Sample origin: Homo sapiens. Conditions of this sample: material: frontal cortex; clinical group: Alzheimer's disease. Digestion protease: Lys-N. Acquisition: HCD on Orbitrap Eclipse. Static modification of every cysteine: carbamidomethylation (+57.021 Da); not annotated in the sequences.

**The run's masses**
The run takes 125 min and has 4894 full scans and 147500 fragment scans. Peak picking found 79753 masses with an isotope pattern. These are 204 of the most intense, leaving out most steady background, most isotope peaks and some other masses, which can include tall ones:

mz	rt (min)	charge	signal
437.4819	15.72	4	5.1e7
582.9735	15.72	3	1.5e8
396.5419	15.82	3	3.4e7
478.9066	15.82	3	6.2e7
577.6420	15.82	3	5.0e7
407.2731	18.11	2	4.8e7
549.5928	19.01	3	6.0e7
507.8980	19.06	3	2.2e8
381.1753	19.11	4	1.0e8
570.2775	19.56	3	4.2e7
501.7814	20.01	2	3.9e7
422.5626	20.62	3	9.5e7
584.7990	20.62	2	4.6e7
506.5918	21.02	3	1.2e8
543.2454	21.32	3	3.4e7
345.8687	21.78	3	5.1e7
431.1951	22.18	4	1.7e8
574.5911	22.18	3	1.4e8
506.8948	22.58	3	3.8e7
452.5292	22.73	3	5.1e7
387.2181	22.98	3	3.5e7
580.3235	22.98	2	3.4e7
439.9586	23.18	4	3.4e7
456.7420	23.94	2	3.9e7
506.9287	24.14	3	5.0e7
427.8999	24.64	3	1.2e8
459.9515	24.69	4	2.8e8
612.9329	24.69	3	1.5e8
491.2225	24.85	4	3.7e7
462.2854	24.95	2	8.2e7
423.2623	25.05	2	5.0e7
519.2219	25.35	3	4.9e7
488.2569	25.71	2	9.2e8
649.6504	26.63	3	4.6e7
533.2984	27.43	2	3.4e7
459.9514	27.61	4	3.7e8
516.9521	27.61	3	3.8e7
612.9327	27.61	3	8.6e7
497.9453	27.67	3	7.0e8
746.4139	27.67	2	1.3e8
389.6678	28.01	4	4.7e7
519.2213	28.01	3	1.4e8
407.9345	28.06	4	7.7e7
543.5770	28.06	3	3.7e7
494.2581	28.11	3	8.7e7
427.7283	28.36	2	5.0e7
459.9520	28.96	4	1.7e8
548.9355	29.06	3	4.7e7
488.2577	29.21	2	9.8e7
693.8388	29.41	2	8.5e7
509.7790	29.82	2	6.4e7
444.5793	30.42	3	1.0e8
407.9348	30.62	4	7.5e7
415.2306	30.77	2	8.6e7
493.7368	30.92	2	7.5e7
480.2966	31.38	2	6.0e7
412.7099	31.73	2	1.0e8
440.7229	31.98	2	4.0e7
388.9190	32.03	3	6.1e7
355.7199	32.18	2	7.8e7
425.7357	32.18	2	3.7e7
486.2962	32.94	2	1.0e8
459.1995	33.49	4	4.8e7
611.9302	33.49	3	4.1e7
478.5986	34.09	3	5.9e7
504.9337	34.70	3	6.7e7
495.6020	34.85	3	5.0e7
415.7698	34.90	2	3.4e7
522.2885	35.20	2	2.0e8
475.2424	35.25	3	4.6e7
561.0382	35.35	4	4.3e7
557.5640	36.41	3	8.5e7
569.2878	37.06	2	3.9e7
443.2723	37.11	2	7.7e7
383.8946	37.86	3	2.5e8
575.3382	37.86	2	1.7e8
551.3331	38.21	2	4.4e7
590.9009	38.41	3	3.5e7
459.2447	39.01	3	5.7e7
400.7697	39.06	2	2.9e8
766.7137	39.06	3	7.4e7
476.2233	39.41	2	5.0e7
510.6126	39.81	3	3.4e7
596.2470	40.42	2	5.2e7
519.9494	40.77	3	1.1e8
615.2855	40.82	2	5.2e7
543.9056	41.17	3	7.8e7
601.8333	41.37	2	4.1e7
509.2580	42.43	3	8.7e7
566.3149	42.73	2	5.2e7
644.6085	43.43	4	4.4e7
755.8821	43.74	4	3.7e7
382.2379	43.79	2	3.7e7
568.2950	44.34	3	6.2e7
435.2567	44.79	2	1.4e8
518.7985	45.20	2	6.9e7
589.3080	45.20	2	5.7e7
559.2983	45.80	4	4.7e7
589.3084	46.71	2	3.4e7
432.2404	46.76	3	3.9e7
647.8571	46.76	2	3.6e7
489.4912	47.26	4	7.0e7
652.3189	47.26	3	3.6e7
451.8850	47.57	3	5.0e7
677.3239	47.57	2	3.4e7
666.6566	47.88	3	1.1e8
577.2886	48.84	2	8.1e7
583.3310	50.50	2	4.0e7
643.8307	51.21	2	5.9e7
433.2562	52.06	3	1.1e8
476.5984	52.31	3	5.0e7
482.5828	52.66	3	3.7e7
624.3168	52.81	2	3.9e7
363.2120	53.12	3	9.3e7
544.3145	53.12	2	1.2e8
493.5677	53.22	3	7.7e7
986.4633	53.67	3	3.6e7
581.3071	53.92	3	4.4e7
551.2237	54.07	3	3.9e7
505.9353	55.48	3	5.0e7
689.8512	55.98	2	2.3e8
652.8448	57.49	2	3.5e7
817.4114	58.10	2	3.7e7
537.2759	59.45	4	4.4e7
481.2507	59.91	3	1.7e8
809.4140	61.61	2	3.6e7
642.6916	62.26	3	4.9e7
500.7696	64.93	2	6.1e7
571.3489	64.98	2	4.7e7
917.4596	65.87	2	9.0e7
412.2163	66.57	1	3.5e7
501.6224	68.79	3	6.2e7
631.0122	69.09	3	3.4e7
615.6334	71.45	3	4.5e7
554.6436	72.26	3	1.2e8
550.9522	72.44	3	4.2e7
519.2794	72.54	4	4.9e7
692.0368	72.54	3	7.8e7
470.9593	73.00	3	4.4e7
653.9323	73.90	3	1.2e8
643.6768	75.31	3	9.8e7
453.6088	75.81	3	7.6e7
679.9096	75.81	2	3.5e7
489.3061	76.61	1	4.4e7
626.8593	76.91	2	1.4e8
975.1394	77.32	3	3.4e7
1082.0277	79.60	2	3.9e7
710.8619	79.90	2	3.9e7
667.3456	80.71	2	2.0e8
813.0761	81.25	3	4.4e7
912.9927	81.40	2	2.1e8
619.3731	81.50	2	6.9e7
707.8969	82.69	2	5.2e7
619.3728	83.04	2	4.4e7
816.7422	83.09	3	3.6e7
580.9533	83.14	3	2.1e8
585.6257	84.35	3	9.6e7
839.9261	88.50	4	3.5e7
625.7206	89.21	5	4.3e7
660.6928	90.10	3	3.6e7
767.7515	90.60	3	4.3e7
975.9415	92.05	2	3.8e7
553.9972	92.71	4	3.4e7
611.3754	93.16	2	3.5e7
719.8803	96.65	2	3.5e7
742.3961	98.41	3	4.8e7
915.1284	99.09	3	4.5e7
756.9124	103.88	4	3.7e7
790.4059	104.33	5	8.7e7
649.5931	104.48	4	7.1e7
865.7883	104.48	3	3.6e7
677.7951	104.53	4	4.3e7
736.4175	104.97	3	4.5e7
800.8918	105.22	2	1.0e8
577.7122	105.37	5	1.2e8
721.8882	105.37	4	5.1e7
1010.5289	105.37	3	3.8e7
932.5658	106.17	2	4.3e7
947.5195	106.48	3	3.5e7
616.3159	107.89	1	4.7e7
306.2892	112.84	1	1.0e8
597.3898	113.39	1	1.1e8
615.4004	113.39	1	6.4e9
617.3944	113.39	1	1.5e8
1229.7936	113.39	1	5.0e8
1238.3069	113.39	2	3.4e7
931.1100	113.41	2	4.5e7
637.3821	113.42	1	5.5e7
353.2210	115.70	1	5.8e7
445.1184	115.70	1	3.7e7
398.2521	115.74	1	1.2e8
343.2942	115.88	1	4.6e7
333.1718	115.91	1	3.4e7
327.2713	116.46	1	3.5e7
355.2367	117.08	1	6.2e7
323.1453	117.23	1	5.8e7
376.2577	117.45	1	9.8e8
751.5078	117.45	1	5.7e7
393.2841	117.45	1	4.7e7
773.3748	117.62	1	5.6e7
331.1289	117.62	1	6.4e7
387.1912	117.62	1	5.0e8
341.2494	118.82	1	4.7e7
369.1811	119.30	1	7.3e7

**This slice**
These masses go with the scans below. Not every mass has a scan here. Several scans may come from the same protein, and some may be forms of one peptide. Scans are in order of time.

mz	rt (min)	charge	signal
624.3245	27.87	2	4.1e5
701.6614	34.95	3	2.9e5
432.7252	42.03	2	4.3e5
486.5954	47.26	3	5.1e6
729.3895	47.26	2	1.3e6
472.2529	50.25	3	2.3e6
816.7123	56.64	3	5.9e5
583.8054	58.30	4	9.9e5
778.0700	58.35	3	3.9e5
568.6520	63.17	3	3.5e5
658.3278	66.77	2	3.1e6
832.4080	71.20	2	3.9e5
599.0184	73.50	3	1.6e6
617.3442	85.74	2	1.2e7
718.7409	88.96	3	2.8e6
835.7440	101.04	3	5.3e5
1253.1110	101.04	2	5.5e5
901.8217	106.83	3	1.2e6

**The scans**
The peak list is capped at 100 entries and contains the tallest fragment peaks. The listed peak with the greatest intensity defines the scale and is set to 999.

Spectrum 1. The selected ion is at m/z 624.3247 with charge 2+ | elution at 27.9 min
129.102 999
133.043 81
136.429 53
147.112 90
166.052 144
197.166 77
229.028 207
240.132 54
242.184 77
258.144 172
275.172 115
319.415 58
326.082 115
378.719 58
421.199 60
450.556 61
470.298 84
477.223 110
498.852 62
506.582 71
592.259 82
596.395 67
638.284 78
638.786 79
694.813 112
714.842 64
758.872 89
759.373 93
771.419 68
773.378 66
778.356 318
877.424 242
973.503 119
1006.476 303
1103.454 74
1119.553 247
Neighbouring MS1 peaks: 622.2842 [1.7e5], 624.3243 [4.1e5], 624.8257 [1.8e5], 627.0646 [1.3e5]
Likeliest peptide: KLEVSVDSDQK - 99%
Peak identities:
129.102: y1-H2O
778.356: y7
1006.476: y9
1119.553: y10
877.424: y8
258.144: y2-NH3
973.503: b9
275.172: y2
477.223: y4
147.112: y1
470.298: b4
592.259: y5
242.184: b2
771.419: b7

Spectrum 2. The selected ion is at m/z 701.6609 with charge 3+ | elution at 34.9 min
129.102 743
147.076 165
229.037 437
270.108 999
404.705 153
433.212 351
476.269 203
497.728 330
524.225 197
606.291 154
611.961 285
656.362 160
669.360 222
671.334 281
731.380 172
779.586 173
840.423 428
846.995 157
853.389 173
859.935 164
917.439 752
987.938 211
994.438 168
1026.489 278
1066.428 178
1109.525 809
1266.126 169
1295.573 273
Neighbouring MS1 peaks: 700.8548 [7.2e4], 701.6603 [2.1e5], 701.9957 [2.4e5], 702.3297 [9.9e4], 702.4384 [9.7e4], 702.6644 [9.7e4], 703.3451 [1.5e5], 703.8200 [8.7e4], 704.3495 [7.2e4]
Likeliest peptide: KKCLEM(ox)GMKM(ox)ESVQSER - 20%; else KKCLEMGM(ox)KM(ox)ESVQSER - 15%; else KDAGLWHGM(ox)FANVMNKMH - 10%
Peak identities, assuming the first:
1109.525: y9
129.102: b2++
497.728: b8++
987.938: y16++
994.438: b8

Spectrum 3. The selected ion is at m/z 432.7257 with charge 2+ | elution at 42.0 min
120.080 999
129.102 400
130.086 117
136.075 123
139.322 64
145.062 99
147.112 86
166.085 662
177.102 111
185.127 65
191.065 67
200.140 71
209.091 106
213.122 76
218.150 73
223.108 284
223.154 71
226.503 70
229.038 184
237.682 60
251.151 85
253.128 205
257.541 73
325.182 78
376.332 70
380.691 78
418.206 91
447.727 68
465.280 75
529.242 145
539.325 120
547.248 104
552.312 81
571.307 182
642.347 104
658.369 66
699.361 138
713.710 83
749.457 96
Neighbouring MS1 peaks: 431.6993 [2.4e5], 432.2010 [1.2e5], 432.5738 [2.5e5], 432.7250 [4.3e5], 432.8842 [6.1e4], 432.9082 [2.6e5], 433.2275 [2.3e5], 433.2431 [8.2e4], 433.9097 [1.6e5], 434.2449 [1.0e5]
Likeliest peptide: KALEEAGF - 80%
Peak identities:
120.080: F immonium
166.085: y1
223.108: y2
571.307: b5
699.361: b7
642.347: b6
213.122: b4-NH3++
200.140: b2
185.127: internal AL

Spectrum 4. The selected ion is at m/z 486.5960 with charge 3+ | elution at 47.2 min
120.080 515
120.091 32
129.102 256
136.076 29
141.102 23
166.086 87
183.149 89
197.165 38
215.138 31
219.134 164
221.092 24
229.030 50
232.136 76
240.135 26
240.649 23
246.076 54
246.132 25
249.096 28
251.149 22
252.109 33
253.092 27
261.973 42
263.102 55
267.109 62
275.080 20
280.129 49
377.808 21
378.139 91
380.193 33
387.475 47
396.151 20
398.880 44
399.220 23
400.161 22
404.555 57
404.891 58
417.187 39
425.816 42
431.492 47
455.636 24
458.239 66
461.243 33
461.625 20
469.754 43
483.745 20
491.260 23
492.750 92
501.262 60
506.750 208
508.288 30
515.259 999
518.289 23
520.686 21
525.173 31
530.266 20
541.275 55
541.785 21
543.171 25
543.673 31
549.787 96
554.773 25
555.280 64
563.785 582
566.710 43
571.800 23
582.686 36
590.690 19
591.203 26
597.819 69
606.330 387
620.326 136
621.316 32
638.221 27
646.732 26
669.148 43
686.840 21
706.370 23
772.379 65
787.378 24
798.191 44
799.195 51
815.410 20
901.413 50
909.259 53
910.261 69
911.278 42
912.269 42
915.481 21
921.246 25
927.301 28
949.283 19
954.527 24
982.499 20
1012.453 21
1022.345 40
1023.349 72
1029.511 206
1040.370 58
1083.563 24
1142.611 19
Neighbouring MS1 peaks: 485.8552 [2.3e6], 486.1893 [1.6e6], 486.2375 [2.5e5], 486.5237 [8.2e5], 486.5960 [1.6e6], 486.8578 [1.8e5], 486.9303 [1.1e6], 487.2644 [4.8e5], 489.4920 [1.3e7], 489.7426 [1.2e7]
Likeliest peptide: KELERVCNPIIS - 90%
Peak identities:
515.259: b8++
563.785: b9++
506.750: b8-NH3++
1029.511: b8
219.134: y2
620.326: b10++
458.239: b7++
240.135: b2-H2O

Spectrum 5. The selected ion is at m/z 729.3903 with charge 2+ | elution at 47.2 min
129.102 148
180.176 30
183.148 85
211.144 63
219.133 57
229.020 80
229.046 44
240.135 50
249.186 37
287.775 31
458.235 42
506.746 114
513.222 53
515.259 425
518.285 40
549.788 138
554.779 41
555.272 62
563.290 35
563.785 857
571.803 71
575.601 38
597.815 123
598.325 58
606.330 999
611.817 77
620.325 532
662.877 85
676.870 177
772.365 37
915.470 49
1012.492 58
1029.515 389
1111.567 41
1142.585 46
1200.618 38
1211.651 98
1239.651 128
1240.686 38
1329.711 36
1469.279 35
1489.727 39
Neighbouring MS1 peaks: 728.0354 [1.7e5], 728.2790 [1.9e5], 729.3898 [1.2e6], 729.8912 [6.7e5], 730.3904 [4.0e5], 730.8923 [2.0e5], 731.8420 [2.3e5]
Same neutral mass as scan 4, in a different charge state and at about the same time. Recurring here: scan 4's b7++, b8, b8++, b9++, b10++ and y2.
Likeliest peptide: KELERVCNPIIS - 99%
Peak identities:
563.785: b9++
620.325: b10++
515.259: b8++
1029.515: b8
676.870: b11++
1239.651: b10
506.746: b8-NH3++
1211.651: a10
183.148: internal PI-CO
611.817: b10-NH3++
211.144: internal PI
555.272: b9-NH3++
1012.492: b8-NH3
219.133: y2
240.135: b2-H2O
915.470: b7
458.235: b7++
554.779: b9-H2O++
1200.618: y10

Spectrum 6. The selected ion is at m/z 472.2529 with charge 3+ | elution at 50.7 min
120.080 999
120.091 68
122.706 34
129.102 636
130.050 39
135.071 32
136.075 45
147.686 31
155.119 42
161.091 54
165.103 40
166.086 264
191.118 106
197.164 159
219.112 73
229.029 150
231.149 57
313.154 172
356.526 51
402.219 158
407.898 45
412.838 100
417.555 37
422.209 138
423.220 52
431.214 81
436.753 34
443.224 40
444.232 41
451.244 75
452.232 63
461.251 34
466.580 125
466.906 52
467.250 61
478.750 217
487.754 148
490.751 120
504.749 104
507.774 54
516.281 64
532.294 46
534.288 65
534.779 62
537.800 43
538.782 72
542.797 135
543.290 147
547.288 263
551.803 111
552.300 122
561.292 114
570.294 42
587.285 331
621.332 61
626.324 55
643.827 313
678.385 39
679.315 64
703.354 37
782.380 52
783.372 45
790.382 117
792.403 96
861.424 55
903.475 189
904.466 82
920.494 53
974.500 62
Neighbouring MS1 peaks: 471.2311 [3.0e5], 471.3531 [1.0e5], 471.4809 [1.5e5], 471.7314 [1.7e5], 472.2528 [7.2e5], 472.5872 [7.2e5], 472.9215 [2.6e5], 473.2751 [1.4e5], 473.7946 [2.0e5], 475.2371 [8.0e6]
Likeliest peptide: KIFRDEGGKAFF - 99%
Peak identities:
120.080: F immonium
587.285: y10++
643.827: y11++
166.086: y1
903.475: b8
313.154: y2
543.290: b10-NH3++
542.797: b10-H2O++
466.580: precursor-NH3+++
552.300: b10++ 13C
551.803: b10++
191.118: internal AF-CO
504.749: y9-H2O++
219.112: internal AF
516.281: b9++
452.232: b8++
626.324: y6
507.774: b9-NH3++
443.224: b8-H2O++

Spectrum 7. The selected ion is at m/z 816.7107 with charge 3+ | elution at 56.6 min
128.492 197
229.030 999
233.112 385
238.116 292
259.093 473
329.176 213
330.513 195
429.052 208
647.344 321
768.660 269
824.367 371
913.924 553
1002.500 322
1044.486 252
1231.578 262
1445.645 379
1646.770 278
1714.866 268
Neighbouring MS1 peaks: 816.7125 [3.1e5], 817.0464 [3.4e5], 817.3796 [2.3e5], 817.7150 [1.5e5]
Likeliest peptide: KLYQGGPGGGSGGGGSGASGGPTIEEVD - 60%
Peak identities:
913.924: b23-H2O++
233.112: y2
1002.500: b11
647.344: b6
1646.770: b21

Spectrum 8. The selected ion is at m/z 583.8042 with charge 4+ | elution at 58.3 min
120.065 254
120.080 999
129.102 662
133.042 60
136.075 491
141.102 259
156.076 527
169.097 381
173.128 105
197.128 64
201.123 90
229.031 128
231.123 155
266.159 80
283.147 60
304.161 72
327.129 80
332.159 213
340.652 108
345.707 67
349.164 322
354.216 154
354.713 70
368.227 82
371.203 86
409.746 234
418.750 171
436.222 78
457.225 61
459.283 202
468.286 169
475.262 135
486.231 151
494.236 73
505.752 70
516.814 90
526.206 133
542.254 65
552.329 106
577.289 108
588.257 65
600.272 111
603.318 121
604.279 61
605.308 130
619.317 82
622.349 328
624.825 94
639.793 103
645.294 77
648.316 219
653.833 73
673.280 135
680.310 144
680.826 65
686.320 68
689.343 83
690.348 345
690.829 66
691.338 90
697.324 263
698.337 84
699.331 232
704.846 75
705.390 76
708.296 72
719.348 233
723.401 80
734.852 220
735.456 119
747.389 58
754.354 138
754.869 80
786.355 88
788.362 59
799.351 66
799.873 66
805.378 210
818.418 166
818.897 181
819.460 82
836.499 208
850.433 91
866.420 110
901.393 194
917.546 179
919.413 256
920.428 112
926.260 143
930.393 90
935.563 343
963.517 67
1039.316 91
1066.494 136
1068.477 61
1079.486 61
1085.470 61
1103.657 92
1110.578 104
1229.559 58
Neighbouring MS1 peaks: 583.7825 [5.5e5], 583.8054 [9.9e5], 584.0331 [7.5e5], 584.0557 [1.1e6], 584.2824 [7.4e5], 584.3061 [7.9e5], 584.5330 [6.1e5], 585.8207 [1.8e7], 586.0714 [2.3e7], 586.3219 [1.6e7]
Likeliest peptide: KVHSAVITVPAYFNDSQRQAT - 99%
Peak identities:
120.080: F immonium
136.075: Y immonium
690.348: y6
935.563: b9
919.413: y8
120.065: y1
409.746: b8-H2O++
699.331: y12++
332.159: internal PAY
805.378: y7
836.499: b8
459.283: b9-H2O++
917.546: b9-H2O
418.750: b8++
468.286: b9++
1066.494: y9
475.262: y4
603.318: y5
735.456: b7
552.329: b11++
1103.657: b11
516.814: b10++
368.227: b7++
819.460: b8-NH3
708.296: internal PAYFND
788.362: y7-NH3
1229.559: y10

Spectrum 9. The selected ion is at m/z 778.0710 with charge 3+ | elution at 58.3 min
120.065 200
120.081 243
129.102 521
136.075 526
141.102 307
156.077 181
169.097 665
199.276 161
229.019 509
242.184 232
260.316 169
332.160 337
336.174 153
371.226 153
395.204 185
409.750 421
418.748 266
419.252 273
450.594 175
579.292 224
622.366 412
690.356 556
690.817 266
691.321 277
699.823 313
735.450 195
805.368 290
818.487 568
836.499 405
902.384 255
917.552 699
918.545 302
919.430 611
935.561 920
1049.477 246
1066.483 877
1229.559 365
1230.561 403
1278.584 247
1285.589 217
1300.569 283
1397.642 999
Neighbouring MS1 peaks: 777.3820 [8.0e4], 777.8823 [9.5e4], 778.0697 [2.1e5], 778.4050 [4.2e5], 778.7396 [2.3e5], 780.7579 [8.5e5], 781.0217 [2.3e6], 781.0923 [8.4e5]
Same neutral mass as scan 8, at another charge and at about the same time. Recurring here: that scan's b8++, b9, y1, y6, y7, y8, y9 and y10.
Likeliest peptide: KVHSAVITVPAYFNDSQRQAT - 99%
Peak identities:
1397.642: y12
935.561: b9
1066.483: y9
917.552: b9-H2O
169.097: internal PA
919.430: y8
818.487: b8-H2O
690.356: y6
136.075: Y immonium
409.750: b8-H2O++
622.366: b6
836.499: b8
1230.561: y10 13C
1229.559: y10
332.160: internal PAY
141.102: internal PA-CO
918.545: b9-NH3
805.368: y7
1300.569: y11
691.321: y12-NH3++ 13C
419.252: b8++ 13C
418.748: b8++
690.817: y12-NH3++
902.384: y8-NH3
1049.477: y9-NH3
120.081: F immonium
120.065: y1
735.450: b7
395.204: internal VHSA
371.226: internal SAVI

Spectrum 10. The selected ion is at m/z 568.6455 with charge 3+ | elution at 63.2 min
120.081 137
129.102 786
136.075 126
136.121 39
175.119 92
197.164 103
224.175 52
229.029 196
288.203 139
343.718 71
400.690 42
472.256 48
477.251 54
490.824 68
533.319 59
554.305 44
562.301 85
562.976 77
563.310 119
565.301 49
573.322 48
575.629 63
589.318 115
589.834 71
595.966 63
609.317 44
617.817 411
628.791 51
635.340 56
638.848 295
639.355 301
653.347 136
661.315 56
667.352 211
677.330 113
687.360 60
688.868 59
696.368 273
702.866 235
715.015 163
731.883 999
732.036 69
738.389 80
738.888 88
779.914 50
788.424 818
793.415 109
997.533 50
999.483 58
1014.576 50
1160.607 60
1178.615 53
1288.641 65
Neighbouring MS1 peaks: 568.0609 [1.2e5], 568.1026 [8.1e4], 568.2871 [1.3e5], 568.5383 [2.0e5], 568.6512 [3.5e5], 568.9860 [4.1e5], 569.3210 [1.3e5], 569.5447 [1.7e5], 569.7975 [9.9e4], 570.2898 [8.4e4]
Likeliest peptide: KSNFPARAAYQVAALP - 90%
Peak identities:
788.424: y15++
617.817: b11++
702.866: b13++
667.352: b12++
120.081: F immonium
136.075: Y immonium
563.310: precursor-NH3+++ 13C
738.888: b14++ 13C
738.389: b14++
562.976: precursor-NH3+++
477.251: b4
779.914: y15-NH3++
472.256: b9++
609.317: b11-NH3++

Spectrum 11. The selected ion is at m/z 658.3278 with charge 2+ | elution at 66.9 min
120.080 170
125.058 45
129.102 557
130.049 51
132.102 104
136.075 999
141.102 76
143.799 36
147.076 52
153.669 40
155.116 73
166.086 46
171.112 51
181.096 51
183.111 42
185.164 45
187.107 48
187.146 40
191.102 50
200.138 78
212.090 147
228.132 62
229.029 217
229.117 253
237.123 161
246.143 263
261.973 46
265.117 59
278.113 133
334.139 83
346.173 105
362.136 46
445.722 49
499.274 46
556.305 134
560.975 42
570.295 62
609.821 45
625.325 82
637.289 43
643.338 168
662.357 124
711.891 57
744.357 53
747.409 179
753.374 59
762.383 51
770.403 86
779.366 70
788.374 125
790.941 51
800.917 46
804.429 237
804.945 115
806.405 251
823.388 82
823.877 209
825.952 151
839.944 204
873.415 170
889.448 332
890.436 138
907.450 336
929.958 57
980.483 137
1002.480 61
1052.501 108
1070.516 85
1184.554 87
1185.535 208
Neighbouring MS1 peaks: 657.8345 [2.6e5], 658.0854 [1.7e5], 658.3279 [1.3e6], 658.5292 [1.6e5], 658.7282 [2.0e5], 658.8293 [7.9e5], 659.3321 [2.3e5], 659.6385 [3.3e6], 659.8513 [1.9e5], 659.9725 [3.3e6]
Likeliest peptide: KNALESYTYNI - 99%
Peak identities:
136.075: Y immonium
907.450: b8
889.448: b8-H2O
246.143: y2
229.117: y2-NH3
806.405: b7
643.338: b6
890.436: b8-NH3
556.305: b5
1052.501: b9-H2O
132.102: y1
1184.554: b10
1070.516: b9
625.325: b6-H2O
228.132: y2-H2O
1002.480: y8
445.722: b8-NH3++

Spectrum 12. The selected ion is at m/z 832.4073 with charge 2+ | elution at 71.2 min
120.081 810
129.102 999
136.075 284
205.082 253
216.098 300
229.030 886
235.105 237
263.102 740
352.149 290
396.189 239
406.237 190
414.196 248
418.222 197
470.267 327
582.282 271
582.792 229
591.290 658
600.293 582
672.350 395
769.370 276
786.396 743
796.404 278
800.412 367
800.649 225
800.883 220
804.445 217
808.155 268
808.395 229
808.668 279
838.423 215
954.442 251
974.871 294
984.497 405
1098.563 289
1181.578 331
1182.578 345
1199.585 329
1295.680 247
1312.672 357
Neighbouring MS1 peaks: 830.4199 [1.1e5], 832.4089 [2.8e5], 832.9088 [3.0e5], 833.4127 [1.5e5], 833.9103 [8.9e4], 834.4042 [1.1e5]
Likeliest peptide: KNQVAMNPTNTIFDA - 99%
Peak identities:
120.081: F immonium
786.396: b7
263.102: internal FD
591.290: b11-H2O++
600.293: b11++
984.497: b9
672.350: b6
1312.672: b12
1182.578: b11-NH3
1181.578: b11-H2O
1199.585: b11
470.267: b4
216.098: internal TN
352.149: y3
769.370: b7-NH3
205.082: y2
414.196: internal PTNT

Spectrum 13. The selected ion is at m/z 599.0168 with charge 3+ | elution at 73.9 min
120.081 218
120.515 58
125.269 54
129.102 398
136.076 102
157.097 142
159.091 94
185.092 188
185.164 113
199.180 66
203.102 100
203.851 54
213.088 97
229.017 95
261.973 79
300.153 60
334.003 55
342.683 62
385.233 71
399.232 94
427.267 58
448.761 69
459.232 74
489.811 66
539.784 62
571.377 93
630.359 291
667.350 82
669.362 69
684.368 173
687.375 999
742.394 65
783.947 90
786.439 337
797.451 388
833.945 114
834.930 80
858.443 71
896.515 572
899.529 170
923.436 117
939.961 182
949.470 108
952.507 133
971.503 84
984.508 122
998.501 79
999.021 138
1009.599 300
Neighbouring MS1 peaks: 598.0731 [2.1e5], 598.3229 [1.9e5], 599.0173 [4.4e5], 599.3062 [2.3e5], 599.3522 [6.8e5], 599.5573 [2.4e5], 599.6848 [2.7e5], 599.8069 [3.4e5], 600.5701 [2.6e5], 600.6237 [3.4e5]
Likeliest peptide: KGQIQEIVLVGGSTRIP - 99%
Peak identities:
687.375: y7
896.515: b8
129.102: internal VG-CO
797.451: b7
786.439: y8
1009.599: b9
630.359: y6
684.368: b6
899.529: y9
157.097: internal VG
399.232: b7++
783.947: b15++
667.350: b6-NH3
448.761: b8++
669.362: y7-H2O
342.683: b6++
427.267: b4

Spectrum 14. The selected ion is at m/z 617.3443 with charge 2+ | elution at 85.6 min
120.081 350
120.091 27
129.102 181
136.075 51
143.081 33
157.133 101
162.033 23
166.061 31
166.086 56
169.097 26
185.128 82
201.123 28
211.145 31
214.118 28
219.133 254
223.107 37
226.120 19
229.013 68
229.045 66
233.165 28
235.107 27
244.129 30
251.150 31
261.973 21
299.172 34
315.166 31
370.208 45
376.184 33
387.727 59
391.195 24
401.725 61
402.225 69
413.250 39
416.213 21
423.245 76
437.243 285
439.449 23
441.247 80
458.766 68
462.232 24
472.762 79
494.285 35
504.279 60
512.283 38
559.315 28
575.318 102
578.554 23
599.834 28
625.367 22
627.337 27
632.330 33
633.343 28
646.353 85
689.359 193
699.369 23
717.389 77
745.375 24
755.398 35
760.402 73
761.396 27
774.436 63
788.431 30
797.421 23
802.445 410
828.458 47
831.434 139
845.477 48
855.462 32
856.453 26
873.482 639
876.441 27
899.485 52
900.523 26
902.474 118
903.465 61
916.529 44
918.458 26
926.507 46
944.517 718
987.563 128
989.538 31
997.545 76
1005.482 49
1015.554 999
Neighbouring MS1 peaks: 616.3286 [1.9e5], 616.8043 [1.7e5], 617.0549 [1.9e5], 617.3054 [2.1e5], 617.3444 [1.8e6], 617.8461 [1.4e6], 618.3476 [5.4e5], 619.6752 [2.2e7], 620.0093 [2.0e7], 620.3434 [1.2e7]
Likeliest peptide: KDFLAGGIAAAIS - 99%
Peak identities:
1015.554: b11
944.517: b10
873.482: b9
802.445: b8
120.081: F immonium
437.243: b9++
219.133: y2
689.359: b7
987.563: a11
575.318: b5
157.133: internal LA-CO
185.128: internal LA
472.762: b10++
997.545: b11-H2O
401.725: b8++
504.279: b4
926.507: b10-H2O
299.172: internal LAGG
143.081: internal AA
376.184: internal DFL
855.462: b9-H2O
244.129: b2
201.123: y2-H2O
214.118: internal AAA
856.453: b9-NH3
391.195: b3
226.120: b2-H2O

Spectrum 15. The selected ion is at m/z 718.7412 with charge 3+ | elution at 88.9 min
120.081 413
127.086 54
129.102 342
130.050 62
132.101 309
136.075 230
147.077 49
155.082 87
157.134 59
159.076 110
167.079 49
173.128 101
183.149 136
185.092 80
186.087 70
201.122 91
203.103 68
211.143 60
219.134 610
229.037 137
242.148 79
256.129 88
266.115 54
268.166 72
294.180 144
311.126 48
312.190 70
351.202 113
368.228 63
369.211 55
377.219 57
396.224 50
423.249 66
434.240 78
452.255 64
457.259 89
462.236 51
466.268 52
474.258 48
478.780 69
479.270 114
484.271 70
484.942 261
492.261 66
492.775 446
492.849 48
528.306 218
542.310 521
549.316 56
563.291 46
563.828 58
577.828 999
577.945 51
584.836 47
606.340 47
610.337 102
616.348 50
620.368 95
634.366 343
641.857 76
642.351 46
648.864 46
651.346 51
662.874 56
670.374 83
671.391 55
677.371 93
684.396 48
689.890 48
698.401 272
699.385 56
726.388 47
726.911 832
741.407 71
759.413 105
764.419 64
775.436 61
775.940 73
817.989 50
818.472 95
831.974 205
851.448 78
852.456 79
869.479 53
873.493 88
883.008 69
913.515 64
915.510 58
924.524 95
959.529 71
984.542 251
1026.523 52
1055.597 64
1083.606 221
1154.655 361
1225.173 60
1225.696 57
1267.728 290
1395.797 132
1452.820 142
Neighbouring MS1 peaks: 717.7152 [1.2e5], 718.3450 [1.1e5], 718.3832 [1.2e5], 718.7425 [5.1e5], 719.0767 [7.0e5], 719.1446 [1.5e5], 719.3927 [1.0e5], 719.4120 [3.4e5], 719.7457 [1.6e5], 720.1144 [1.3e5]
Likeliest peptide: KGSRIEIEAVAIQGPLTTASL - 99%
Peak identities:
577.828: b11++
726.911: b14++
219.134: y2
542.310: b10++
492.775: b9++
1154.655: b11
634.366: b12++
132.101: y1
1267.728: b12
698.401: b13++
984.542: b9
1083.606: b10
831.974: b16++
294.180: internal PLT-H2O
1452.820: b14
183.149: internal PL-CO
1395.797: b13
159.076: internal AS
759.413: y8
924.524: b18-NH3++
201.122: y2-H2O
457.259: b8++
873.493: b17-H2O++
256.129: b3-NH3
155.082: internal GP
185.092: internal TT-H2O
242.148: internal IQ
775.940: b15++ 13C
268.166: internal GPL
959.529: b19-H2O++
741.407: y8-H2O
484.271: b9-NH3++
186.087: internal QG
312.190: internal PLT
203.103: internal TT
492.261: y5
913.515: b8
775.436: b15++
211.143: internal PL
369.211: internal GPLT
671.391: b6
127.086: internal GP-CO
869.479: y9-H2O
396.224: internal IQGP
689.890: b13-NH3++
684.396: y7-H2O
474.258: y5-H2O

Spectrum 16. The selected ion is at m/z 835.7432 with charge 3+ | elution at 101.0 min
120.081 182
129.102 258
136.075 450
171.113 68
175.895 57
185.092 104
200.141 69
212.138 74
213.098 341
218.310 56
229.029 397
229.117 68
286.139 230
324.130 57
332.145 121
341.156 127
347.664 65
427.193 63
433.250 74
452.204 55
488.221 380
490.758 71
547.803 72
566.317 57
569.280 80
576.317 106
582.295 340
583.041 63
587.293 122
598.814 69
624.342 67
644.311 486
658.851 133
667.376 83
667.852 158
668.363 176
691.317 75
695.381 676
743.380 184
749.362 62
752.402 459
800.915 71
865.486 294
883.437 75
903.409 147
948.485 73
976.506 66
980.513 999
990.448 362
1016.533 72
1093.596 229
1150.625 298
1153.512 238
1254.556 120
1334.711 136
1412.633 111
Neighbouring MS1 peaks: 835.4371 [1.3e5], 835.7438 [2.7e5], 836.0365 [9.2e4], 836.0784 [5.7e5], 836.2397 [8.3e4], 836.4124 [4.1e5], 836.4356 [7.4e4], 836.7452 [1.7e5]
Likeliest peptide: (ac)-SARGPAIGIDLGTTYSCVGVFQHG - 99%
Peak identities:
980.513: b10
695.381: b7
644.311: y6
752.402: b8
136.075: Y immonium
488.221: y4
990.448: y9
213.098: y2
582.295: b6
1150.625: b12
865.486: b9
1153.512: y10
286.139: internal GID
1093.596: b11
743.380: y7
120.081: F immonium
667.852: b14-H2O++
903.409: y8
1334.711: b14-H2O
341.156: y3
587.293: y5
1254.556: y11
1412.633: y13
433.250: b9++
490.758: b10++
229.117: internal ID
171.113: internal IG
324.130: y3-NH3
452.204: y8++

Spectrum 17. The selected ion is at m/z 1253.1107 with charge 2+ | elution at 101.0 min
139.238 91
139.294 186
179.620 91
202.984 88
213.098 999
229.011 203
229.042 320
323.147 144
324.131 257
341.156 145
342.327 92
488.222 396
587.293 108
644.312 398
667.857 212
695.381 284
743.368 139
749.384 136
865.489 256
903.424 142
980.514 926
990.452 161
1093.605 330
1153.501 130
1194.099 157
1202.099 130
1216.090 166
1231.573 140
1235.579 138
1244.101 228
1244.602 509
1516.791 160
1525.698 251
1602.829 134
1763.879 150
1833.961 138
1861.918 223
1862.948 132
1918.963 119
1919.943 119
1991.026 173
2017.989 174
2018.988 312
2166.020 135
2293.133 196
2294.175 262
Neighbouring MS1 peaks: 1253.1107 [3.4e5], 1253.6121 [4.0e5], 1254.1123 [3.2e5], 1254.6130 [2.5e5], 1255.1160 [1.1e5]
Same neutral mass as scan 16, at another charge and at about the same time. Shared peaks include that scan's y2, y3, y4, y5, y6, y8, y9 and y10.
Likeliest peptide: (ac)-SARGPAIGIDLGTTYSCVGVFQHG - 99%
Peak identities:
213.098: y2
980.514: b10
1244.602: precursor-NH3++
644.312: y6
488.222: y4
1093.605: b11
2018.988: b20 13C
695.381: b7
324.131: y3-NH3
865.489: b9
1525.698: y14
1244.101: precursor-H2O++
1861.918: b18
667.857: b14-H2O++
2293.133: b22
2017.989: b20
990.452: y9
341.156: y3
323.147: y3-H2O
903.424: y8
749.384: b15-H2O++
1602.829: b16
1153.501: y10
1918.963: b19
587.293: y5

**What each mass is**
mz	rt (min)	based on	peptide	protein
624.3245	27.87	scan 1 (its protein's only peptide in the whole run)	KLEVSVDSDQK	ITGAV (rests on one peptide)
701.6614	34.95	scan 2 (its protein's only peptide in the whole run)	KKCLEM(ox)GMKM(ox)ESVQSER (only a guess)	NR2C2, if the peptide is right (rests on one peptide)
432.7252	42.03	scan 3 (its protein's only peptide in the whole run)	KALEEAGF (uncertain)	CAPN2, if the peptide is right (rests on one peptide)
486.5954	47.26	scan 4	KELERVCNPIIS	HSPA2
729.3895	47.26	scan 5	KELERVCNPIIS	HSPA2
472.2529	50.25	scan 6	KIFRDEGGKAFF	SLC25A6
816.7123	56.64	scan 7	KLYQGGPGGGSGGGGSGASGGPTIEEVD (uncertain)	HSPA2, if the peptide is right
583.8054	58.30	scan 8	KVHSAVITVPAYFNDSQRQAT	HSPA2
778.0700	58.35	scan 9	KVHSAVITVPAYFNDSQRQAT	HSPA2
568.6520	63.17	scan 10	KSNFPARAAYQVAALP	RIDA
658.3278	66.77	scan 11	KNALESYTYNI	HSPA2
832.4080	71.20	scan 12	KNQVAMNPTNTIFDA	HSPA2
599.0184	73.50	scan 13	KGQIQEIVLVGGSTRIP	HSPA2
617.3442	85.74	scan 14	KDFLAGGIAAAIS	SLC25A6
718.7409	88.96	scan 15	KGSRIEIEAVAIQGPLTTASL	RIDA
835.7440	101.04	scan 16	(ac)-SARGPAIGIDLGTTYSCVGVFQHG	HSPA2
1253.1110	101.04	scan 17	(ac)-SARGPAIGIDLGTTYSCVGVFQHG	HSPA2
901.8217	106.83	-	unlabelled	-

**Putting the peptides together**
- Scans 4, 5, 8, 9, 11, 12, 13, 16 and 17: 6 peptides of Heat shock-related 70 kDa protein 2 (HSPA2, P54652). These scans cover residues 2-25, 57-71, 139-159, 331-347, 542-552 and 600-611 of its 639 residues. Scan 7 may belong here too.
- Scans 6 and 14: 2 peptides of ADP/ATP translocase 3 (SLC25A6, P12236). These scans cover residues 10-22 and 260-271 of its 298 residues.
- Scans 10 and 15: 2 peptides of 2-iminobutanoate/2-iminopropanoate deaminase (RIDA, P52758). These scans cover residues 101-137 of its 137 residues.